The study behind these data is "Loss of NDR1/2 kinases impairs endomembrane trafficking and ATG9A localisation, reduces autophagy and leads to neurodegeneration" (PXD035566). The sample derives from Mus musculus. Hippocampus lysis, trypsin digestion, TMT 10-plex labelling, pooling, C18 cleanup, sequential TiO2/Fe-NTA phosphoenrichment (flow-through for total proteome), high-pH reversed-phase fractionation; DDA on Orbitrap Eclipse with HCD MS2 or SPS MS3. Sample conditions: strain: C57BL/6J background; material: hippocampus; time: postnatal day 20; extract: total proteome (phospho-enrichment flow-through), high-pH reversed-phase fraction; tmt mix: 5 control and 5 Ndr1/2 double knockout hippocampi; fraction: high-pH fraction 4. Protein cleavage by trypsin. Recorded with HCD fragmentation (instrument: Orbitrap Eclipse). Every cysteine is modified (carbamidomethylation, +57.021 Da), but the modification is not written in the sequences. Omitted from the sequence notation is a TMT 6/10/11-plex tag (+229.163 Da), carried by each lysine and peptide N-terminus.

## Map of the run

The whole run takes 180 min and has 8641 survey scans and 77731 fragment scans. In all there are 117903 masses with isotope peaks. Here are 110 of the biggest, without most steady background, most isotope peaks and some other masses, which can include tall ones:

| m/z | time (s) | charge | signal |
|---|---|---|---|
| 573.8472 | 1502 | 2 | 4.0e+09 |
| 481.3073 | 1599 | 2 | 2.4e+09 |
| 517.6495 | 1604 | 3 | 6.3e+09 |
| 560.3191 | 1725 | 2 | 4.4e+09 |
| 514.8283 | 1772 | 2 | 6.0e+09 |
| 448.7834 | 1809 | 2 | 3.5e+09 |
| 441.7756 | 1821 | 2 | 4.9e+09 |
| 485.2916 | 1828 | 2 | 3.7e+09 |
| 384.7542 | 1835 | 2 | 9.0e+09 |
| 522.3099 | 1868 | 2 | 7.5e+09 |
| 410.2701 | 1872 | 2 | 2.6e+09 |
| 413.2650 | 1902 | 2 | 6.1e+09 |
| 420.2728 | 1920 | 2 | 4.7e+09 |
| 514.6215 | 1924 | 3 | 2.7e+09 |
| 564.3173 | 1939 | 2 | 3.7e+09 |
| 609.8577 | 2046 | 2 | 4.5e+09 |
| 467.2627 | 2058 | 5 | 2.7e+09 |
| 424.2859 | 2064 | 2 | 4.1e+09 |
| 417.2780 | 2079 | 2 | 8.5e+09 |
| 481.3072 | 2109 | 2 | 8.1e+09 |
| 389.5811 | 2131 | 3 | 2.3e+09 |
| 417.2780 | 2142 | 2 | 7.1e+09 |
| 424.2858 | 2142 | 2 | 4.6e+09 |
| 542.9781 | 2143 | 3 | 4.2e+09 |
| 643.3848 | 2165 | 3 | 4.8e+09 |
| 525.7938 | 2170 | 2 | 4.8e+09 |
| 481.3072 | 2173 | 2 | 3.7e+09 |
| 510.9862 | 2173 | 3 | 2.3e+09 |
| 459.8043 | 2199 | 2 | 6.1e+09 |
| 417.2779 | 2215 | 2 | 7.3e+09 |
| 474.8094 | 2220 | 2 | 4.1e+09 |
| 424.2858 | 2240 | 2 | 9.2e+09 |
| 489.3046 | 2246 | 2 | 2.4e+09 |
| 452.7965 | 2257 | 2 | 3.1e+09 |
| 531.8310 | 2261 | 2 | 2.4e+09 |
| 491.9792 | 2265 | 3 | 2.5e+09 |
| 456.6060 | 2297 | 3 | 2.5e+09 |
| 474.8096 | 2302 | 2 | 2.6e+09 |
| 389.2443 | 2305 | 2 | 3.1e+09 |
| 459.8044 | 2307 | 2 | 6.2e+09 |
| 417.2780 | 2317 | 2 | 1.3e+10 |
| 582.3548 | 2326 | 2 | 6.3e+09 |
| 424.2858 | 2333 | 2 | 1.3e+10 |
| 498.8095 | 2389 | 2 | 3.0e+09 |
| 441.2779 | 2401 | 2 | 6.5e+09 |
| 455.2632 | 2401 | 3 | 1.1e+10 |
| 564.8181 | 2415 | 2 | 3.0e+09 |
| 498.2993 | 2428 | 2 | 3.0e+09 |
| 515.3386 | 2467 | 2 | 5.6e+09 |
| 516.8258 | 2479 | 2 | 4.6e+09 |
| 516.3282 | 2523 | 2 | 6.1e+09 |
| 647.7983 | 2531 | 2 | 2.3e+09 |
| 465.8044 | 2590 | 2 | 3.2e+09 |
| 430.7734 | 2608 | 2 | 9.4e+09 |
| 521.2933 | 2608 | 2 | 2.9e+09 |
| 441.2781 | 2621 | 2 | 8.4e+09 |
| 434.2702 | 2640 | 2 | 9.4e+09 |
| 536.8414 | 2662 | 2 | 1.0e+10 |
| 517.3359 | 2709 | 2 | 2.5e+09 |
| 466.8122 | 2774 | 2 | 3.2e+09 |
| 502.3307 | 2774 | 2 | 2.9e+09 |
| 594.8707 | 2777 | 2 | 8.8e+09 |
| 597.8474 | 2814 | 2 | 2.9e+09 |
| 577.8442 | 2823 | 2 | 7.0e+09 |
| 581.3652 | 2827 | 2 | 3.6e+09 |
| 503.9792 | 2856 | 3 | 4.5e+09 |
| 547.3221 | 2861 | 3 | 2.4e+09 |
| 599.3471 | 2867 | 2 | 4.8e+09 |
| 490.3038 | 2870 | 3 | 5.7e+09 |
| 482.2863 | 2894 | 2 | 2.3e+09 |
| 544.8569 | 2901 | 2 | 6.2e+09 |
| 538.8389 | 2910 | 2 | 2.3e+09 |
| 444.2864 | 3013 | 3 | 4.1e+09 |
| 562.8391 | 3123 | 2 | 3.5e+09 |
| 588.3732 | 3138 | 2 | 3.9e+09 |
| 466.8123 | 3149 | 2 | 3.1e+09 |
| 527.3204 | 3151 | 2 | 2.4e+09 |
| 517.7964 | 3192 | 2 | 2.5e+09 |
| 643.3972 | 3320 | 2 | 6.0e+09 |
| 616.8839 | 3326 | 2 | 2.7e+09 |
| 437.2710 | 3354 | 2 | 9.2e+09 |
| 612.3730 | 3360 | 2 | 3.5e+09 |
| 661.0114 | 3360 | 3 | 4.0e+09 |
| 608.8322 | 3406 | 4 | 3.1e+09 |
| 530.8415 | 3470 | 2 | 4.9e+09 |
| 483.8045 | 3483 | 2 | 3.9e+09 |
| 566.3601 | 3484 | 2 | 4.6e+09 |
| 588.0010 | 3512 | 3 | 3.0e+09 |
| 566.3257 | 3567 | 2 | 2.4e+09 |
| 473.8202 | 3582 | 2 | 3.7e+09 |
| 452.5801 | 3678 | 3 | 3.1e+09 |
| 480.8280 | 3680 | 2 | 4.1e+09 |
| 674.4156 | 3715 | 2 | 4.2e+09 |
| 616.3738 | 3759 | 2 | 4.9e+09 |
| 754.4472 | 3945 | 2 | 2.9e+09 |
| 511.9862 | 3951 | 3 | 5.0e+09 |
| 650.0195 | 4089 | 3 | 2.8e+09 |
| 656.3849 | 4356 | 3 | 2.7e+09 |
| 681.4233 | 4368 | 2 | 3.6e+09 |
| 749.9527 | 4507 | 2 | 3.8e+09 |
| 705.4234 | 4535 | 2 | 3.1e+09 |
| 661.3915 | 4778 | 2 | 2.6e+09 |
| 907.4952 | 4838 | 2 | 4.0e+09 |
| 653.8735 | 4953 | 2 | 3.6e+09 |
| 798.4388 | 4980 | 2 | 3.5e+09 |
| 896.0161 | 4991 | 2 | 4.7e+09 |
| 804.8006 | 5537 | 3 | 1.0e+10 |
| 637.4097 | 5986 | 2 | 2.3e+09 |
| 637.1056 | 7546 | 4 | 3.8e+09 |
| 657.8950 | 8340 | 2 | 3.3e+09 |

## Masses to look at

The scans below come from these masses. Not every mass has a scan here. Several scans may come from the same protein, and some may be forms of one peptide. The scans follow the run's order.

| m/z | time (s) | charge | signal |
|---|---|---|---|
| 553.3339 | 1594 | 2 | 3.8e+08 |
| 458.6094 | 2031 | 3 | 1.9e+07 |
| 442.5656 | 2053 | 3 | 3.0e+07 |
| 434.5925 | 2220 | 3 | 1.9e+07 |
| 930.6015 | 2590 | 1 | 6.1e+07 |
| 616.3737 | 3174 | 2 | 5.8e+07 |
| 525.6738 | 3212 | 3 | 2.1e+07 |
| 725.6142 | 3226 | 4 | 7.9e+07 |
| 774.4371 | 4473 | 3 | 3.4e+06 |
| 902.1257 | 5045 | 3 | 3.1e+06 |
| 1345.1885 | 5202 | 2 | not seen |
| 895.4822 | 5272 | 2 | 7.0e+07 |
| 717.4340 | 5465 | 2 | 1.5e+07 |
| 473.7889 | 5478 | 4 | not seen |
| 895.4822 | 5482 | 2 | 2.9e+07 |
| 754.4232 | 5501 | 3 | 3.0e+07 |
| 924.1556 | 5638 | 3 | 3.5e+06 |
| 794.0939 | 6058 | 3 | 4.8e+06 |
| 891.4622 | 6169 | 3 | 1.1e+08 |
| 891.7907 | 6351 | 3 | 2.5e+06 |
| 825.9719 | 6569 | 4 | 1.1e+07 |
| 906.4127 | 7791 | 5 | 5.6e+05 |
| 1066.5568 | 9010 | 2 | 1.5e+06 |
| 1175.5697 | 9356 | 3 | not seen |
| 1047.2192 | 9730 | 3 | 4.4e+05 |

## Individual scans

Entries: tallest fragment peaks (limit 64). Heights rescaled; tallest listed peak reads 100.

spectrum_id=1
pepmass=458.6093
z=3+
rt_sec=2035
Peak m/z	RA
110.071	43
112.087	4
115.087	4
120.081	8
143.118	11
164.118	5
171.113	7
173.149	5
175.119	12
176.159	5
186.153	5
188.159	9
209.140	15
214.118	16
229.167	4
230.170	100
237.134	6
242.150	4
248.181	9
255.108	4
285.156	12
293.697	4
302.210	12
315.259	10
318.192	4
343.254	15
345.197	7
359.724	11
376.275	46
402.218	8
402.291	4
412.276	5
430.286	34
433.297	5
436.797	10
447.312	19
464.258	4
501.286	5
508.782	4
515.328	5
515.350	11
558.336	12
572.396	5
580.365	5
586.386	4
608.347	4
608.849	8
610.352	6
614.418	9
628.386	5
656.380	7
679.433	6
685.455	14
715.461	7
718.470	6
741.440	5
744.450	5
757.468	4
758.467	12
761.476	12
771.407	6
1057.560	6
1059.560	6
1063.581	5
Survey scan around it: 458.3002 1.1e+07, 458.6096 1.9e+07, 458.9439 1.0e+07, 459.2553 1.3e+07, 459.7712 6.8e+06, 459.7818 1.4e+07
Match: LSPEDRAK [almost certain]
What each peak is: 230.17 tag ion; 376.28 y1+; 430.29 b2+; 447.31 y2+; 343.25 b1+; 302.21 y3++; 359.72 y4++; 315.26 a1+; 656.38 b4+; 771.41 b5+; 412.28 b2-H2O+; 628.39 a4+; 402.29 a2+; 464.26 b6++; 112.09 immonium R-NH3; 586.39 y3-NH3+; 293.70 y3-NH3++

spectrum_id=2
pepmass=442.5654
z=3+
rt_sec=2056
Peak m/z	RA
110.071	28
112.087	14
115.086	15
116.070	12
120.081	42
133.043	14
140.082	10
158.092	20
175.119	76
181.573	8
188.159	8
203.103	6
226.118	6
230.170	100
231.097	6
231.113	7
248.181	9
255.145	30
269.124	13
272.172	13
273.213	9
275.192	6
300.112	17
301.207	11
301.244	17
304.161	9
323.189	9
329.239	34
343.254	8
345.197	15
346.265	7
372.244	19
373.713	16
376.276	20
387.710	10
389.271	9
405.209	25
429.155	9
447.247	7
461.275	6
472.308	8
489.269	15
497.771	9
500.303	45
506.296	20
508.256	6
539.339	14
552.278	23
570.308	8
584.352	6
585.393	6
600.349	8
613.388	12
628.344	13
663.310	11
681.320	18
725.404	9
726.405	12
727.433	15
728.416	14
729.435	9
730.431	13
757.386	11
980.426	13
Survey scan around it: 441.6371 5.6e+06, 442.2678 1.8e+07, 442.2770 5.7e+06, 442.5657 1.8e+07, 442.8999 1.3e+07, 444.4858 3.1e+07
Match: VCREFTER [almost certain]
What each peak is: 230.17 tag ion; 175.12 y1+; 120.08 immonium F; 329.24 b1+; 405.21 y3+; 552.28 y4+; 158.09 y1-NH3+; 681.32 y5+; 301.24 a1+; 489.27 b2+; 112.09 immonium R-NH3; 133.04 immonium C(cam); 628.34 b3-NH3+; 980.43 y7-NH3+; 663.31 y5-H2O+; 757.39 b4-NH3+; 387.71 b4++; 323.19 b3++; 304.16 y2+; 461.28 a2+

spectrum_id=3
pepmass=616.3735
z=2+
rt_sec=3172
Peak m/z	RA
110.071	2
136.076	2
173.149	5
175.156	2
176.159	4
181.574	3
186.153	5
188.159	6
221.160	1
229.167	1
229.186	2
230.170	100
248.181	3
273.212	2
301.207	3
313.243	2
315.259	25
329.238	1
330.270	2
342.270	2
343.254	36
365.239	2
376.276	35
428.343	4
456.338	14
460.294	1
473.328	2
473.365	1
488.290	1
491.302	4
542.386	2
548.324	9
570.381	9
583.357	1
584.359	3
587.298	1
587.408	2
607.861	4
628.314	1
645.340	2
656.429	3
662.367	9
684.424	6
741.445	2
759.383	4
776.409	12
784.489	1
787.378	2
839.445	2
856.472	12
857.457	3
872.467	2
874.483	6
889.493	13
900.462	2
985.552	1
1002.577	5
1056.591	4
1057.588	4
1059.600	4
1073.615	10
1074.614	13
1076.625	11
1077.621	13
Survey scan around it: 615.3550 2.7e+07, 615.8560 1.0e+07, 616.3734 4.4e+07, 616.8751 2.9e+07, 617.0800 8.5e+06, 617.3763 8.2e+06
Match: LLNNGDK [almost certain]
What each peak is: 230.17 tag ion; 343.25 b1+; 376.28 y1+; 315.26 a1+; 456.34 b2+; 889.49 y6+; 776.41 y5+; 856.47 b6+; 548.32 y3+; 662.37 y4+; 570.38 b3+; 684.42 b4+; 607.86 precursor-NH3++; 759.38 y5-NH3+; 491.30 y2+; 428.34 a2+; 656.43 a4+; 542.39 a3+; 872.47 y6-NH3+; 741.45 b5+; 645.34 y4-NH3+; 839.45 b6-NH3+

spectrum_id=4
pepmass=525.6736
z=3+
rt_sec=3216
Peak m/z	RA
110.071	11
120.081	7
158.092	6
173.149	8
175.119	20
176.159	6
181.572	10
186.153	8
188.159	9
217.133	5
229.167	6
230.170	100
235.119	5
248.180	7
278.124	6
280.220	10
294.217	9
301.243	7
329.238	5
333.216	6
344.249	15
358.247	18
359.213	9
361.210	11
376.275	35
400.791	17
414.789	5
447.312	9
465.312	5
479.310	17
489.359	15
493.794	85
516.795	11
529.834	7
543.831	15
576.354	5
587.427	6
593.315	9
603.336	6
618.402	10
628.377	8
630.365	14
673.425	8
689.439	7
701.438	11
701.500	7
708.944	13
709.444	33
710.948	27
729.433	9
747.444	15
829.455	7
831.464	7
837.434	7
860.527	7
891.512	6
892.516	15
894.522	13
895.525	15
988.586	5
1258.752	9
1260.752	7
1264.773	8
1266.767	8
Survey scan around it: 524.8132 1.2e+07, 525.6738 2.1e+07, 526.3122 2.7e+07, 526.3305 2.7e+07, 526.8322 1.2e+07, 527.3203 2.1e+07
Match: KQIEELK [highly likely]
What each peak is: 230.17 tag ion; 376.28 y1+; 358.25 b2++; 479.31 b4++; 543.83 b5++; 747.44 y4+; 489.36 y2+; 618.40 y3+; 729.43 y4-H2O+; 294.22 b1++; 860.53 y5+; 587.43 b1+; 414.79 b3++; 988.59 y6+

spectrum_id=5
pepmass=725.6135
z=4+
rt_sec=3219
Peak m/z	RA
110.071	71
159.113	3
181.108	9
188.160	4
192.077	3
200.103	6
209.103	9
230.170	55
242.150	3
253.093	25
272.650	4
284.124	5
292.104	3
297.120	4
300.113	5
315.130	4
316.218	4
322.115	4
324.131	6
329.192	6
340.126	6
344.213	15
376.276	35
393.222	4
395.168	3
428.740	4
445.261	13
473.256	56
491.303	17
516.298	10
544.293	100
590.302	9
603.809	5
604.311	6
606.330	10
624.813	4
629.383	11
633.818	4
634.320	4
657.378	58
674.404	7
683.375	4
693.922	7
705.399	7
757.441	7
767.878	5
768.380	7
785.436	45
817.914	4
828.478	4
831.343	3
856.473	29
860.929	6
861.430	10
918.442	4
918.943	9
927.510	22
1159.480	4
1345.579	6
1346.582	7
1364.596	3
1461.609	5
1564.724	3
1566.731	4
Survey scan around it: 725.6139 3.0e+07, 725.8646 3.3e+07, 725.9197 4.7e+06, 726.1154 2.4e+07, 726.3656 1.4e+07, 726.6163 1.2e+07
Match: NEAIQAAHDSVAQEGQCRVDDK [almost certain]
What each peak is: 544.29 b3+; 110.07 immonium H; 657.38 b4+; 473.26 b2+; 230.17 tag ion; 785.44 b5+; 376.28 y1+; 856.47 b6+; 253.09 internal HD; 927.51 b7+; 491.30 y2+; 344.21 b1+; 445.26 a2+; 629.38 a4+; 606.33 y3+; 516.30 a3+; 861.43 y13++ 13C; 209.10 internal AH; 181.11 internal AH-CO; 590.30 b9++; 918.94 y14++ 13C; 768.38 y11++ 13C; 757.44 a5+; 705.40 y4+; 324.13 internal AHD; 604.31 y8++ 13C; 340.13 internal HDS; 200.10 internal QA; 860.93 y13++; 603.81 y8++; 767.88 y11++; 315.13 internal QEG; 918.44 y14++; 322.12 internal HDS-H2O; 634.32 b10++ 13C; 624.81 b10-H2O++; 316.22 a1+; 297.12 internal QEG-H2O; 828.48 a6+; 633.82 b10++; 395.17 internal AAHD; 242.15 internal IQ

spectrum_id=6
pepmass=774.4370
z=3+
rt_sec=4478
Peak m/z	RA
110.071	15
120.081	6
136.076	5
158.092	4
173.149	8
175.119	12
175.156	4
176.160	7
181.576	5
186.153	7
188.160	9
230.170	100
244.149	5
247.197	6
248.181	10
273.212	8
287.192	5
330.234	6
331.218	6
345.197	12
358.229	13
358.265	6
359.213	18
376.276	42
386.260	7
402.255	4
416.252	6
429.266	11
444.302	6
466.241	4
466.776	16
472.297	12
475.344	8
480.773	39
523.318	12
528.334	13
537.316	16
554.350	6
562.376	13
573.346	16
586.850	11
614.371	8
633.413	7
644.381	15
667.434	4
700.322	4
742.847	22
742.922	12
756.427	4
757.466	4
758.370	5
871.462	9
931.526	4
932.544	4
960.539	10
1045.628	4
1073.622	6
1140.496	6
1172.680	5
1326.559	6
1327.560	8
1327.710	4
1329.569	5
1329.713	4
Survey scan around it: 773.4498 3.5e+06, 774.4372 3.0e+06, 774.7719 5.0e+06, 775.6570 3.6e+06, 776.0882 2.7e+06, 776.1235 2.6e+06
Match: DKEEIVICDQASVK [almost certain]
What each peak is: 230.17 tag ion; 376.28 y1+; 480.77 b4++; 537.32 b5++; 562.38 y3+; 345.20 b1+; 586.85 b6++; 960.54 b4+; 871.46 b11-H2O++; 475.34 y2+; 633.41 y4+; 358.27 y1-H2O+; 1073.62 b5+; 416.25 b3++; 932.54 a4+; 1045.63 a5+

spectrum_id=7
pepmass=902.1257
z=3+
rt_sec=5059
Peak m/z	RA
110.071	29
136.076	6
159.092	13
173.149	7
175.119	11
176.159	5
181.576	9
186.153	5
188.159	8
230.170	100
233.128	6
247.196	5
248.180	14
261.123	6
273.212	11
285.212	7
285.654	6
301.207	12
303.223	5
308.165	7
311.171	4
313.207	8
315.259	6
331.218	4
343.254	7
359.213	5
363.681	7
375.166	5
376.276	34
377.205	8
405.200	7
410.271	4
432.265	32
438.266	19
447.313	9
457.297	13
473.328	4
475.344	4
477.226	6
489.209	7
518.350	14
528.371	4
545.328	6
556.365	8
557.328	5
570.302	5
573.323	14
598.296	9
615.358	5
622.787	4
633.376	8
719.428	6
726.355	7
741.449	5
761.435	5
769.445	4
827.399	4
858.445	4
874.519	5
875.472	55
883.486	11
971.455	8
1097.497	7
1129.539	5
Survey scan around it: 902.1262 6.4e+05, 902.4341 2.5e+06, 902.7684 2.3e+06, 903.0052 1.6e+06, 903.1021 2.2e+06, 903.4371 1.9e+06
Match: M(+15.99)PFP(+15.99)VNHGASSEDSLLQDAAK [less likely]; M(+15.99)PFPVNH(+15.99)GASSEDSLLQDAAK [less likely]; M(+15.99)P(+15.99)FPVNHGASSEDSLLQDAAK [less likely]
Localization is not certain.
What each peak is (best match): 230.17 tag ion; 376.28 y1+; 110.07 immonium H; 518.35 y3+; 883.49 b6-CH4SO+; 598.30 b9-NH3++; 447.31 y2+; 633.38 y4+; 377.21 b1+; 761.44 y5+; 557.33 b3-CH4SO+; 874.52 y6+; 1129.54 b19++; 769.45 b5-CH4SO+

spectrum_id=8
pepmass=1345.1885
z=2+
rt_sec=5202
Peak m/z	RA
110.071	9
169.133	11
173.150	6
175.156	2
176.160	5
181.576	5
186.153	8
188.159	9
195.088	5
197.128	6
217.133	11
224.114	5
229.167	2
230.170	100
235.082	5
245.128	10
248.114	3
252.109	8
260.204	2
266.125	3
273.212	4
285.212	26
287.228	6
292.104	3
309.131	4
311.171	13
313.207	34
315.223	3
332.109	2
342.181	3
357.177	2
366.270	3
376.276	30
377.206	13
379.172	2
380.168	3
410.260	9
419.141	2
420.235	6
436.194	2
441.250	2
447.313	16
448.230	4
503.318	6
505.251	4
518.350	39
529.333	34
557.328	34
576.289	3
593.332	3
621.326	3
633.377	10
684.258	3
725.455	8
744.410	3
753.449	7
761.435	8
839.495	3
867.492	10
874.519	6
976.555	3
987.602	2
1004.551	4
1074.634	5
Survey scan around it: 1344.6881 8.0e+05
Match: M(+15.99)PFPVNHGASSEDSLLQDAAK isolated at M+1 [almost certain]
What each peak is: 230.17 tag ion; 518.35 y3+; 557.33 b3-CH4SO+; 376.28 y1+; 447.31 y2+; 311.17 internal PVN; 377.21 b1+; 867.49 b6-CH4SO+; 633.38 y4+; 110.07 immonium H; 410.26 b2-CH4SO+; 761.44 y5+; 753.45 b5-CH4SO+; 874.52 y6+; 1074.63 y8+; 505.25 internal PVNHG; 309.13 internal NHG; 1004.55 b7-CH4SO+; 448.23 internal PVNH; 593.33 a3+; 576.29 internal PVNHGA; 266.13 internal HGA; 744.41 y5-NH3+; 342.18 internal PFP; 380.17 internal NHGA; 621.33 b3+; 332.11 internal SED; 419.14 internal SSED; 441.25 internal PFPV; 357.18 internal LQD; 987.60 y7+

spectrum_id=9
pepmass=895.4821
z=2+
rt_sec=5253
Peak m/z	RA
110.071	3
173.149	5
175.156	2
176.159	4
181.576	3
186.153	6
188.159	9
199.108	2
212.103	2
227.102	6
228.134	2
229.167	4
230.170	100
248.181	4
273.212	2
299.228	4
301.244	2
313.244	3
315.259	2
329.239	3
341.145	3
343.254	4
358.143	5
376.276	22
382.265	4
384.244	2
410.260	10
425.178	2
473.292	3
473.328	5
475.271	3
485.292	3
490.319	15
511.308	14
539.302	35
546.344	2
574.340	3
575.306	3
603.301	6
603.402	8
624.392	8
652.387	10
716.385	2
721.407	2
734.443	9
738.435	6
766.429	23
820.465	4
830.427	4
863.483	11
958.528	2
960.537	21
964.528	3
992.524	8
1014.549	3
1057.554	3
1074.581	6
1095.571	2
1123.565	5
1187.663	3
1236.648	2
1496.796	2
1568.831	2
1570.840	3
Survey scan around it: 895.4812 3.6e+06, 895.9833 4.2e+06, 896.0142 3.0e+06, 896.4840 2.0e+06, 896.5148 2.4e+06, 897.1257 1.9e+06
Match: PM(+15.99)EINPEMLNK [highly likely]
What each peak is: 230.17 tag ion; 539.30 b3-CH4SO+; 766.43 b5-CH4SO+; 376.28 y1+; 960.54 y6+; 490.32 y2+; 863.48 y5+; 652.39 b4-CH4SO+; 410.26 b2-CH4SO+; 734.44 y4+; 603.40 y3+; 992.52 b7-CH4SO+; 1074.58 y7+; 603.30 b3+; 358.14 internal PEM; 1123.57 b8-CH4SO+; 299.23 a1+; 830.43 b5+; 341.15 internal NPE; 575.31 a3+; 473.29 y2-NH3+; 1057.55 y7-NH3+; 1187.66 y8+; 1236.65 b9-CH4SO+; 716.39 b4+

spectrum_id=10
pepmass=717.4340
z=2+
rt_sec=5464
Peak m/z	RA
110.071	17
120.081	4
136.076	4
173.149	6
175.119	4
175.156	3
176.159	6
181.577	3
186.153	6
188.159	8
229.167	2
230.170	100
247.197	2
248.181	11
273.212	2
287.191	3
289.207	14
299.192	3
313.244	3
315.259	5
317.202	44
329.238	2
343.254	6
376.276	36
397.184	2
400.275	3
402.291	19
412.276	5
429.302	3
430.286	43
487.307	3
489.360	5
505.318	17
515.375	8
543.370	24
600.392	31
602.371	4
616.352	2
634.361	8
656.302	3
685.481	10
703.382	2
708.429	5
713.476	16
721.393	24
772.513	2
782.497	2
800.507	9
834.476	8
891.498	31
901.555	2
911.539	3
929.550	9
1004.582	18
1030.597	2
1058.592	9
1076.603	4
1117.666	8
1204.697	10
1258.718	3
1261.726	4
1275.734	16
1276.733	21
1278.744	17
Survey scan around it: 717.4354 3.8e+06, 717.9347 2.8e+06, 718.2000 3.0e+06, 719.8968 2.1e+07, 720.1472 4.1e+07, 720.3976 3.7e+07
Match: SLLGLSEEK [almost certain]
What each peak is: 230.17 tag ion; 317.20 b1+; 430.29 b2+; 376.28 y1+; 891.50 y6+; 600.39 b4+; 721.39 y4+; 543.37 b3+; 402.29 a2+; 1004.58 y7+; 505.32 y2+; 713.48 b5+; 289.21 a1+; 685.48 a5+; 800.51 b6+; 929.55 b7+; 1058.59 b8+; 834.48 y5+; 634.36 y3+; 1117.67 y8+; 515.38 a3+; 708.43 precursor-H2O++; 412.28 b2-H2O+; 911.54 b7-H2O+; 487.31 y2-H2O+; 901.56 a7+; 782.50 b6-H2O+; 1030.60 a8+; 703.38 y4-H2O+; 772.51 a6+; 616.35 y3-H2O+

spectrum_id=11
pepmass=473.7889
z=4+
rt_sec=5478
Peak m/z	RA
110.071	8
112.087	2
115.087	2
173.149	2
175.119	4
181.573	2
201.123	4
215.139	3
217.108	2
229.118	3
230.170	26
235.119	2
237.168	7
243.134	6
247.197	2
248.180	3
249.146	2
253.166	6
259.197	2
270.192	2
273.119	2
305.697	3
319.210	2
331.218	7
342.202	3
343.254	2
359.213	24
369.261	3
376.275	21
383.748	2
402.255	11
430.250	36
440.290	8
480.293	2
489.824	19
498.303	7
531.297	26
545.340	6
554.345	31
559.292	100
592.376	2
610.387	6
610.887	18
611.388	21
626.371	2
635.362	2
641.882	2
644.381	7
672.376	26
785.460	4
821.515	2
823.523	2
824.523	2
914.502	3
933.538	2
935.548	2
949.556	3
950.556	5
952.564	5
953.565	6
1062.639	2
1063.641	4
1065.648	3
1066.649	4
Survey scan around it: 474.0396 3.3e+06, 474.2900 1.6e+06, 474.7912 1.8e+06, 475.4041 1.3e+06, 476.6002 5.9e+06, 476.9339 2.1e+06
Match: EAEILEVLRHPK [almost certain]
What each peak is: 559.29 b3+; 430.25 b2+; 554.35 y7++; 531.30 a3+; 230.17 tag ion; 672.38 b4+; 359.21 b1+; 376.28 y1+; 611.39 y8++ 13C; 489.82 y6++; 610.89 y8++; 402.26 a2+; 440.29 y5++; 110.07 immonium H; 237.17 y2++; 331.22 a1+; 498.30 internal EVLR; 644.38 a4+; 545.34 y7-H2O++; 243.13 internal EI; 610.39 y3+; 201.12 internal EV-CO; 785.46 b5+; 369.26 internal VLR; 215.14 internal EI-CO; 914.50 b6+; 305.70 y3++; 229.12 internal EV; 342.20 internal LEV; 383.75 y4++; 235.12 internal HP; 641.88 b9++; 592.38 y3-H2O+; 270.19 internal LR; 112.09 immonium R-NH3

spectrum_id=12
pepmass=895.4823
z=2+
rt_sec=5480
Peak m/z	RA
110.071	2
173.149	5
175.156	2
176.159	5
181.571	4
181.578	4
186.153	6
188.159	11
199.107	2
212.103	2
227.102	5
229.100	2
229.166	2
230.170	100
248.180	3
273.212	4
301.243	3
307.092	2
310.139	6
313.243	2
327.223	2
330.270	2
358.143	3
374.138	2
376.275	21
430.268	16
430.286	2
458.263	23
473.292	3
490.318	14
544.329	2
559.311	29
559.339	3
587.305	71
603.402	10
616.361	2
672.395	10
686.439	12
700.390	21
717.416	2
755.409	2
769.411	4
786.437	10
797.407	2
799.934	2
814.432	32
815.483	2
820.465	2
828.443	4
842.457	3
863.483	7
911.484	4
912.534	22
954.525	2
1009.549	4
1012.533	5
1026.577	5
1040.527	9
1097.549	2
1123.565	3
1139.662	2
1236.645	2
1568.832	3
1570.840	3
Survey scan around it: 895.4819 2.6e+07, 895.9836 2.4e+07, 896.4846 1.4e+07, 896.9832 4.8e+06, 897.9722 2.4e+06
Same precursor as scan 9, but 4 min later. A modification may sit on another residue here, which would move the fragments between the two sites. Shared peaks include that scan's y1+, y2+ and y3+.
Match: PMEINPEM(+15.99)LNK [almost certain]
What each peak is: 230.17 tag ion; 587.31 b3+; 814.43 b5+; 559.31 a3+; 458.26 b2+; 912.53 y6-CH4SO+; 376.28 y1+; 700.39 b4+; 430.27 a2+; 490.32 y2+; 686.44 y4-CH4SO+; 786.44 a5+; 603.40 y3+; 672.40 a4+; 1040.53 b7+; 863.48 precursor-CH4SO++; 1026.58 y7-CH4SO+; 1012.53 a7+; 227.10 internal PE; 911.48 b6+; 1123.57 b8-CH4SO+; 473.29 y2-NH3+; 374.14 internal PEM(+15.99); 815.48 y5-CH4SO+; 212.10 internal NP; 1139.66 y8-CH4SO+; 327.22 b1+; 797.41 b5-NH3+; 199.11 internal PE-CO; 1236.65 b9-CH4SO+

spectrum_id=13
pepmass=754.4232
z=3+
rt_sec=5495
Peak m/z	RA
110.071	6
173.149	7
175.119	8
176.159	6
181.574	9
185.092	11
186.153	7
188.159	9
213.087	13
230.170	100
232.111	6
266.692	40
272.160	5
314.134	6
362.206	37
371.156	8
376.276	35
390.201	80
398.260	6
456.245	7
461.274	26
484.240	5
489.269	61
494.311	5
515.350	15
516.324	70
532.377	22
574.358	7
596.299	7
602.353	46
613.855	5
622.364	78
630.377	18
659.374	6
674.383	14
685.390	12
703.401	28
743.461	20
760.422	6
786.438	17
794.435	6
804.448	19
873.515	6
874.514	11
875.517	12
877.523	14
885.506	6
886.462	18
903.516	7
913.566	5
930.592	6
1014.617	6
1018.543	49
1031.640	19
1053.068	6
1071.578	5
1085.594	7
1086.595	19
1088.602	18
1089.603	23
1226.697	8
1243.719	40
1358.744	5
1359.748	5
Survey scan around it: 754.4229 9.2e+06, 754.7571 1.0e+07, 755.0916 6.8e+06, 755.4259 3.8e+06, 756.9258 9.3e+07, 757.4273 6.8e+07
Match: CVLTTVDPDTGIIDRK [almost certain]
What each peak is: 230.17 tag ion; 390.20 b1+; 622.36 y9++; 516.32 y7++; 489.27 b2+; 1018.54 b7+; 602.35 b3+; 1243.72 y9+; 266.69 y2++; 362.21 a1+; 376.28 y1+; 703.40 b4+; 461.27 a2+; 532.38 y2+; 743.46 y4-NH3+; 804.45 b5+; 1031.64 y7+; 630.38 y3-NH3+; 786.44 b5-H2O+; 515.35 y2-NH3+; 213.09 internal DP; 685.39 b4-H2O+; 875.52 a6+; 185.09 internal DP-CO; 371.16 internal PDTG; 1226.70 y9-NH3+; 574.36 a3+; 903.52 b6+; 1014.62 y7-NH3+; 930.59 y6+; 314.13 internal PDT; 885.51 b6-H2O+; 913.57 y6-NH3+; 613.86 y9-NH3++; 484.24 internal PDTGI; 1359.75 y10+ 13C; 1358.74 y10+; 272.16 internal TGI

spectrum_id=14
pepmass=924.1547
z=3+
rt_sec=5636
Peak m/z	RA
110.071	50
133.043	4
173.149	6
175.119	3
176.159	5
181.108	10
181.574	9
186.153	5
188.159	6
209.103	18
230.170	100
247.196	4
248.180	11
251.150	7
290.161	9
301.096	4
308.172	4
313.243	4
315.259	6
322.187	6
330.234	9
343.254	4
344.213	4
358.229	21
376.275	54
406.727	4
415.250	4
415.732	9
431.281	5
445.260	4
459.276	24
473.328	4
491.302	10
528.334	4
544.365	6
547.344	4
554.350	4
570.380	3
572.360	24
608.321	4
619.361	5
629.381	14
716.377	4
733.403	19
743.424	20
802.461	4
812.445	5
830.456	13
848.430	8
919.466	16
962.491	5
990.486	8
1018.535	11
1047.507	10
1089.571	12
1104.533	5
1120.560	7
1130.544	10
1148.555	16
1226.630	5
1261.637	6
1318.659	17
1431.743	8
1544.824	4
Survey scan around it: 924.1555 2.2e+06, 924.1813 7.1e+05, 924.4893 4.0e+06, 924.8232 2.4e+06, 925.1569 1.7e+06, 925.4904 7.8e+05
Match: QTIGNSCGTIGLIHAVAN(+0.98)NQDK [almost certain]
What each peak is: 230.17 tag ion; 376.28 y1+; 110.07 immonium H; 572.36 b3+; 459.28 b2+; 358.23 b1+; 743.42 b5+; 733.40 y4+; 209.10 internal HA; 1318.66 b11+; 919.47 y6+; 1148.56 b9+; 629.38 b4+; 830.46 b6+; 1089.57 y8+; 1018.54 y7+; 491.30 y2+; 1130.54 b9-H2O+; 181.11 internal HA-CO; 1047.51 b8+; 330.23 a1+; 848.43 y5+; 1431.74 b12+; 990.49 b7+; 251.15 internal IH; 1120.56 a9+; 322.19 internal IHA; 544.37 a3+; 1261.64 b10+; 1226.63 y9+; 619.36 y3+; 431.28 a2+; 812.45 b6-H2O+; 962.49 y16-NH3++; 133.04 immonium C(cam); 802.46 a6+; 716.38 y4-NH3+; 308.17 internal HAV; 1544.82 b13+; 554.35 b3-H2O+

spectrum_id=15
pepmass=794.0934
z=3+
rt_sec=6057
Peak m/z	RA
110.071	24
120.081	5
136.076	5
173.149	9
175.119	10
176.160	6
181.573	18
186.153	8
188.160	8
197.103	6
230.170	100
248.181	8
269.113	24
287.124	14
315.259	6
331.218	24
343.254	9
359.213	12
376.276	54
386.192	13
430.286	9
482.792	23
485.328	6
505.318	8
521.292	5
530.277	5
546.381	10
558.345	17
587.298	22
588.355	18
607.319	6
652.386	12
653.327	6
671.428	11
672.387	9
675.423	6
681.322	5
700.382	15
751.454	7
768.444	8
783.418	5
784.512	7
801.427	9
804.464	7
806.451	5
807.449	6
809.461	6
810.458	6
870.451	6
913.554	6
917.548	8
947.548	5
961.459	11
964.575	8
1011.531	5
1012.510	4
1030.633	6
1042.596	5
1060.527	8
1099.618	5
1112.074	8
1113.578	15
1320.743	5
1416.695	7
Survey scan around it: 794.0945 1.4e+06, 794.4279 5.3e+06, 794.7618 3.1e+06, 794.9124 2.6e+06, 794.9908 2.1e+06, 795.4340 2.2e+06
Match: EGGGGITCVLQDGRVFEK [almost certain]
What each peak is: 230.17 tag ion; 376.28 y1+; 331.22 a1+; 482.79 y6++; 587.30 b5+; 700.38 b6+; 359.21 b1+; 652.39 y3+; 961.46 b8+; 672.39 a6+; 801.43 b7+; 1060.53 b9+; 505.32 y2+; 964.58 y6+; 1416.70 b12+; 751.45 y4+; 783.42 b7-H2O+; 120.08 immonium F; 530.28 b4+; 1011.53 y17++; 1320.74 y9+; 947.55 y6-NH3+

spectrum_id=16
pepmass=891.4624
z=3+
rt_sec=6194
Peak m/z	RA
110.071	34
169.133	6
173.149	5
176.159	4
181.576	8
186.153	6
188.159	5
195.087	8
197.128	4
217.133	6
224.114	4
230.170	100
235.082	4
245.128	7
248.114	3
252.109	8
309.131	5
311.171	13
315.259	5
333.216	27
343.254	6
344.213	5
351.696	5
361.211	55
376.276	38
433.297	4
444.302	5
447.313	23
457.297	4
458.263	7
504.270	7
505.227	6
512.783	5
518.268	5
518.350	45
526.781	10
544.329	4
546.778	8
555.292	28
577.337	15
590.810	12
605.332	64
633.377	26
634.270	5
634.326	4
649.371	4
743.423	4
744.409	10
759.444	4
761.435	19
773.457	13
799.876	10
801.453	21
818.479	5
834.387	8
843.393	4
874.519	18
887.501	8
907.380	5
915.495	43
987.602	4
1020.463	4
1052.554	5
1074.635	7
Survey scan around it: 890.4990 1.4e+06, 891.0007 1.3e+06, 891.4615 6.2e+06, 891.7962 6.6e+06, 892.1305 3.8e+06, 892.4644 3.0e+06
Match: MPFPVNHGASSEDSLLQDAAK [almost certain]
What each peak is: 230.17 tag ion; 605.33 b3+; 361.21 b1+; 518.35 y3+; 915.50 b6+; 376.28 y1+; 110.07 immonium H; 555.29 b8++; 333.22 a1+; 633.38 y4+; 447.31 y2+; 801.45 b5+; 761.44 y5+; 874.52 y6+; 577.34 a3+; 773.46 a5+; 311.17 internal PVN; 590.81 b9++; 526.78 b7++; 799.88 b13++; 744.41 y5-NH3+; 834.39 b14-H2O++; 546.78 b8-NH3++; 252.11 internal NH; 195.09 internal HG; 887.50 a6+; 1074.64 y8+; 458.26 b2+; 245.13 internal PF; 169.13 internal PV-CO; 217.13 internal PF-CO; 1052.55 b7+; 309.13 internal NHG; 518.27 b7-NH3++; 224.11 internal NH-CO; 843.39 b14++; 743.42 y5-H2O+; 634.33 b10++; 987.60 y7+; 197.13 internal PV
Apparently also in the isolation window: CDEWSIISEGK/2 at m/z 891.46, with 433.30 y2+; 505.23 b2+; 634.27 b3+; 649.37 y4+; 907.38 b5+; 1020.46 b6+

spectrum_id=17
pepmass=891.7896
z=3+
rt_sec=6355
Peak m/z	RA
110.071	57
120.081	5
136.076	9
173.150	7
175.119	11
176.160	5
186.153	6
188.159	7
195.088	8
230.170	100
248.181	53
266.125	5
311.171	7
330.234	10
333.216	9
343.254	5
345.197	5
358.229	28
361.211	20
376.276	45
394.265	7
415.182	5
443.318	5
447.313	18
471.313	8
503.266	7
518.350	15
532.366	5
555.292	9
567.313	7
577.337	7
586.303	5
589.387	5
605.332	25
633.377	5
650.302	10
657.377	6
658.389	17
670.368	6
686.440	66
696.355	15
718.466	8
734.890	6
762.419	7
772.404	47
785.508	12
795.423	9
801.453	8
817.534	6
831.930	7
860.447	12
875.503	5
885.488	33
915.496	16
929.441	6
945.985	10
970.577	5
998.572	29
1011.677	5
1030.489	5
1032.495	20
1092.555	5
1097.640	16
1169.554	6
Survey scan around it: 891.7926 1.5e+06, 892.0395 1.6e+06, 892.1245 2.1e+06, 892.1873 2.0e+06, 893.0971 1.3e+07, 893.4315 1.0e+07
Against scan 16, the neutral mass is about 0.98 Da heavier. The peaks in common include that scan's b3+, b5+, b6+, b8++, y1+, y2+, y3+ and y4+. Moved by the same mass: that scan's y5+ to 762.42, y6+ to 875.50.
Match: MPFPVNHGASSEDSLLQ(+0.98)DAAK [almost certain]
What each peak is: 230.17 tag ion; 110.07 immonium H; 376.28 y1+; 605.33 b3+; 361.21 b1+; 447.31 y2+; 915.50 b6+; 518.35 y3+; 555.29 b8++; 333.22 a1+; 801.45 b5+; 577.34 a3+; 762.42 y5+; 311.17 internal PVN; 1092.56 b8-NH3+; 633.38 y4+; 266.13 internal HGA; 970.58 y7-H2O+; 875.50 y6+; 120.08 immonium F

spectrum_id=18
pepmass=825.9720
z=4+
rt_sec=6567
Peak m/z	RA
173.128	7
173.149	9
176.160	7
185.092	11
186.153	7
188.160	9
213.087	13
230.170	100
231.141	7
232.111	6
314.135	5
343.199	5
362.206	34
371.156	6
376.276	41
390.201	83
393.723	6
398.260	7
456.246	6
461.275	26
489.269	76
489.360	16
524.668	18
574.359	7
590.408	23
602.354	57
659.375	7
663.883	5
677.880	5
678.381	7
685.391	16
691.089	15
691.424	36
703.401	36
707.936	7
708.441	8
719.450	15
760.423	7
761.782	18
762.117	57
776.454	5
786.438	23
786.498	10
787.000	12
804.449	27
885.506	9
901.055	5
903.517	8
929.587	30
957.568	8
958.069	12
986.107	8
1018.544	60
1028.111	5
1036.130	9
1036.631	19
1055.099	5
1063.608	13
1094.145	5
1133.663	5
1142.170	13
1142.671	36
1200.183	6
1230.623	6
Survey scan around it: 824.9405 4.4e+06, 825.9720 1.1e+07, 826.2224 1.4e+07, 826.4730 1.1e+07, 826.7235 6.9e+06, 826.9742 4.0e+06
Against scan 13, the neutral mass is about 1039.61 Da heavier. Shared peaks include that scan's b1+, b2+, b3+, b4+, b5+, b6+, b7+ and y1+. Moved by the same mass, divided by the ion's charge: that scan's y2++ to 786.50 (y9++ here), y7++ to 1036.13 (y14++ here), y9++ to 1142.17 (y16++ here).
Match: CVLTTVDPDTGIIDRKEPLETLK [almost certain]
What each peak is: 230.17 tag ion; 390.20 b1+; 489.27 b2+; 1018.54 b7+; 602.35 b3+; 376.28 y1+; 703.40 b4+; 691.42 y14+++ 13C; 362.21 a1+; 929.59 y6+; 804.45 b5+; 461.28 a2+; 786.44 b5-H2O+; 590.41 y3+; 1036.63 y14++ 13C; 524.67 y9+++; 761.78 y16+++; 685.39 b4-H2O+; 489.36 y2+; 691.09 y14+++; 719.45 y4+; 213.09 internal DP; 1142.17 y16++; 787.00 y9++ 13C; 185.09 internal DP-CO; 786.50 y9++; 1036.13 y14++; 885.51 b6-H2O+; 708.44 y8++; 903.52 b6+; 574.36 a3+; 1230.62 b9+; 371.16 internal PDTG; 1133.66 y16-NH3++; 776.45 a5+; 314.14 internal PDT

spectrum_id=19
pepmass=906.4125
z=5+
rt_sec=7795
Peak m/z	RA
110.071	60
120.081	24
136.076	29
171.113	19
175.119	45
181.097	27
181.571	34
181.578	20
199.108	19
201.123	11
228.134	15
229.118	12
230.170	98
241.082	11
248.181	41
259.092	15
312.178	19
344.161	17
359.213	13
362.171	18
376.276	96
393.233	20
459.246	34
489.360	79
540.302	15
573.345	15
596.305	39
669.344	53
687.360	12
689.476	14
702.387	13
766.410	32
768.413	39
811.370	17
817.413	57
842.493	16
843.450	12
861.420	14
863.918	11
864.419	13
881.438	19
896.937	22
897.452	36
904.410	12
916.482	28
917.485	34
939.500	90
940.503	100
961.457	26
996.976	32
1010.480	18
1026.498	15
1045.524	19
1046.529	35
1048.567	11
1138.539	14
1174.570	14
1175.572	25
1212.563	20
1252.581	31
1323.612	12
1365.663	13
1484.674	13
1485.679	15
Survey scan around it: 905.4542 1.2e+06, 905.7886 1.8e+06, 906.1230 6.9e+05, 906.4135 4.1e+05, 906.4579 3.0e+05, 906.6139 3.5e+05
Match: YFEVEEADGNTHWWFGGGCDLTPTYLNQEDAVHFHR isolated at M+1 [almost certain]
What each peak is: 230.17 tag ion; 110.07 immonium H; 669.34 b3+; 175.12 y1+; 768.41 b4+; 596.31 y4+; 897.45 b5+; 459.25 y3+; 766.41 y6+; 1252.58 y10+; 136.08 immonium Y; 120.08 immonium F; 1212.56 b8+; 393.23 b1+; 881.44 y7+; 312.18 y2+; 1010.48 y8+; 362.17 internal PTY; 811.37 b12++; 344.16 internal PTY-H2O; 540.30 b2+; 1026.50 b6+; 1485.68 b11+ 13C; 1138.54 y9+; 1484.67 b11+; 864.42 y7-NH3+; 1365.66 y11+; 904.41 b13++; 863.92 y14++

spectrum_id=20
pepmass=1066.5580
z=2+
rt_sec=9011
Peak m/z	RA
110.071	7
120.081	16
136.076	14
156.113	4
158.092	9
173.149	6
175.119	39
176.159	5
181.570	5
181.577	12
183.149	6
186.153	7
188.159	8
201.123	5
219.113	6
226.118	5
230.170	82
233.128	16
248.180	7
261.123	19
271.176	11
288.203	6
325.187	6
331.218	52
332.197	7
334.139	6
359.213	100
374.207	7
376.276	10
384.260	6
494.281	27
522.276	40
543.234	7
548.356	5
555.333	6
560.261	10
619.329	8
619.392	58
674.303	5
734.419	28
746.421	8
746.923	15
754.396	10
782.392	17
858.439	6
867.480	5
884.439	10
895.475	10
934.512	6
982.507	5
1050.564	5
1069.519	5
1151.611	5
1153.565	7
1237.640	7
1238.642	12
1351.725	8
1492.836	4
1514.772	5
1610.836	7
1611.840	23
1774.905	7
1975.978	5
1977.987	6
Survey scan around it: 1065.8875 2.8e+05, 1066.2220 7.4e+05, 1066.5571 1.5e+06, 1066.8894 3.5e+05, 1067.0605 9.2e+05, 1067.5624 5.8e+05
Match: EYPYLSTSLDDAFLLR [almost certain]
What each peak is: 359.21 b1+; 230.17 tag ion; 619.39 y5+; 331.22 a1+; 522.28 b2+; 175.12 y1+; 734.42 y6+; 494.28 a2+; 261.12 internal YP; 782.39 b4+; 233.13 internal YP-CO; 120.08 immonium F; 136.08 immonium Y; 271.18 y2-NH3+; 895.48 b5+; 754.40 a4+; 158.09 y1-NH3+; 619.33 b3+; 332.20 internal AFL; 374.21 internal PYL; 1610.84 y14+; 1237.64 y11+; 288.20 y2+; 219.11 internal AF; 384.26 y3-NH3+; 334.14 internal DAF; 982.51 b6+; 867.48 a5+; 548.36 y4+; 201.12 internal LS

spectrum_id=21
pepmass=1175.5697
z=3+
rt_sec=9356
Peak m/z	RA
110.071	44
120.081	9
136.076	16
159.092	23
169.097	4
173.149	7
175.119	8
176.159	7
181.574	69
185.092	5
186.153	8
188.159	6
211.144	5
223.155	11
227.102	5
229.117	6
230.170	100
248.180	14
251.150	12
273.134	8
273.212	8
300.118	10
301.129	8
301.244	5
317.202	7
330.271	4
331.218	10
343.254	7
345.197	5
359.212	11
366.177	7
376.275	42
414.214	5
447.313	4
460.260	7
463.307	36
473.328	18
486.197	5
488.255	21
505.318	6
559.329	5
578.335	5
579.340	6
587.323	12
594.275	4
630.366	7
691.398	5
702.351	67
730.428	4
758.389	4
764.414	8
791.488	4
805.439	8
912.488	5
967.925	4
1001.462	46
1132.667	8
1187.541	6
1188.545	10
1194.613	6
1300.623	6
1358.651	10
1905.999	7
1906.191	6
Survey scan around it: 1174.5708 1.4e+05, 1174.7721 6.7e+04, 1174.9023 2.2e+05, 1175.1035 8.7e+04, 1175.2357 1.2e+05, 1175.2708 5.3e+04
Match: none found
Several fragments fit a peptide of similar m/z: EEVDPSDWIGLYHIDENSPANFWDSK/3 at m/z 1174.57, with 376.28 y1+; 463.31 y2+; 488.26 b2+; 578.34 y3+; 587.32 b3+; 702.35 b4+; 764.41 y4+; 1001.46 b7+; 1187.54 b8+; 1300.62 b9+

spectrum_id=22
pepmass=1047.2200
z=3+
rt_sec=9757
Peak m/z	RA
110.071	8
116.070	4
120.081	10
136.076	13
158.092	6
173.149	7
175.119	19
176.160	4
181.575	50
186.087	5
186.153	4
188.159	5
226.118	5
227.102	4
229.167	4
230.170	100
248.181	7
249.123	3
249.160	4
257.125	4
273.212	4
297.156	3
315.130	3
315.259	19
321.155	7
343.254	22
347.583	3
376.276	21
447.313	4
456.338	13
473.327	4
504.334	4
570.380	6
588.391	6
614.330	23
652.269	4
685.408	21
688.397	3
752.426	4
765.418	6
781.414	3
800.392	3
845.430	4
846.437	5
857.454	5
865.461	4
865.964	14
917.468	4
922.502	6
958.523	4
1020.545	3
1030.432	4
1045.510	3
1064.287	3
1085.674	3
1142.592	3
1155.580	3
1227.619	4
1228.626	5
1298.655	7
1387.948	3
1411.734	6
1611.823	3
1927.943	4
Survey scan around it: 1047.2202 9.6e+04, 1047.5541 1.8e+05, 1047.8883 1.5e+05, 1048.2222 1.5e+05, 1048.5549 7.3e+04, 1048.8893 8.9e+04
Relative to scan 3, the neutral mass is about 1907.91 Da heavier. Recurring here: that scan's b1+, b2+ and b3+.
Match: LLNN(+0.98)GDKWEAEIAANIQADYLYR [almost certain]
What each peak is: 230.17 tag ion; 614.33 y4+; 343.25 b1+; 685.41 b4+; 315.26 a1+; 175.12 y1+; 136.08 immonium Y; 456.34 b2+; 321.16 y2-NH3+; 158.09 y1-NH3+; 765.42 b9++; 570.38 b3+; 857.45 b6+; 865.46 b11++; 257.13 internal AAN; 1155.58 y9+; 800.39 y6+; 315.13 internal QAD

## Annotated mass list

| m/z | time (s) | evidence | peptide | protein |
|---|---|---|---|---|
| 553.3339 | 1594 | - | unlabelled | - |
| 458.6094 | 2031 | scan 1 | LSPEDRAK | Uchl1 |
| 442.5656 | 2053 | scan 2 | VCREFTER | Uchl1 |
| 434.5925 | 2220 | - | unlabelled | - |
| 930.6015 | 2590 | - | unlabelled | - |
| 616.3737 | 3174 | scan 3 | LLNNGDK | Ndufs8 |
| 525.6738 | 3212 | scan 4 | KQIEELK | Uchl1 (or a close relative) |
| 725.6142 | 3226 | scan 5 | NEAIQAAHDSVAQEGQCRVDDK | Uchl1 |
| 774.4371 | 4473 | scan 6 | DKEEIVICDQASVK | Ubqln4 |
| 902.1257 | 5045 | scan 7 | M(+15.99)PFP(+15.99)VNHGASSEDSLLQDAAK (only a guess) | Uchl1, if the peptide is right |
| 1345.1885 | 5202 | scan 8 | M(+15.99)PFPVNHGASSEDSLLQDAAK isolated at M+1 | Uchl1 |
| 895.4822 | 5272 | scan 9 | PM(+15.99)EINPEMLNK | Uchl1 |
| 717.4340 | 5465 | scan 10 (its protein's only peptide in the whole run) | SLLGLSEEK | Cracd (rests on one peptide) |
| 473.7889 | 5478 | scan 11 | EAEILEVLRHPK | Cpox |
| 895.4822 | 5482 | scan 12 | PMEINPEM(+15.99)LNK | Uchl1 |
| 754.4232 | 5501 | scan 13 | CVLTTVDPDTGIIDRK | Mtarc2 |
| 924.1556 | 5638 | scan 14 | QTIGNSCGTIGLIHAVAN(+0.98)NQDK | Uchl1 |
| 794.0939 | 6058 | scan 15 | EGGGGITCVLQDGRVFEK | Cpox |
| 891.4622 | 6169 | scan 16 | MPFPVNHGASSEDSLLQDAAK | Uchl1 |
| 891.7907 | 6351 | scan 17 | MPFPVNHGASSEDSLLQ(+0.98)DAAK | Uchl1 |
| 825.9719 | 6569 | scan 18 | CVLTTVDPDTGIIDRKEPLETLK | Mtarc2 |
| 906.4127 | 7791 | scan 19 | YFEVEEADGNTHWWFGGGCDLTPTYLNQEDAVHFHR isolated at M+1 | Cpox |
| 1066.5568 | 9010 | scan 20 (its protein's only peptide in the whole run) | EYPYLSTSLDDAFLLR | Ttpal (rests on one peptide) |
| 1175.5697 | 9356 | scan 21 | unlabelled | - |
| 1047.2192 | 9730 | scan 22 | LLNN(+0.98)GDKWEAEIAANIQADYLYR | Ndufs8 |

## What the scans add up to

- Scans 1, 2, 4, 5, 8, 9, 12, 14, 16 and 17: 7 peptides of Ubiquitin carboxyl-terminal hydrolase isozyme L1 (Uchl1, Q9R0P9). These scans cover residues 5-15, 65-71, 84-105, 124-131, 136-157 and 179-207 of its 223 residues. 1 of the peptides could also come from a close relative. Scan 7 may belong here too.
- Scans 3 and 22: 2 peptides of NADH dehydrogenase [ubiquinone] iron-sulfur protein 8, mitochondrial (Ndufs8, Q8K3J1). These scans cover residues 190-212 of its 212 residues.
- Scans 11, 15 and 19: 3 peptides of Oxygen-dependent coproporphyrinogen-III oxidase, mitochondrial (Cpox, P36552). These scans cover residues 174-191, 252-287 and 428-439 of its 443 residues.
- Scans 13 and 18: 2 peptides of Mitochondrial amidoxime reducing component 2 (Mtarc2, Q922Q1). These scans cover residues 274-296 of its 338 residues.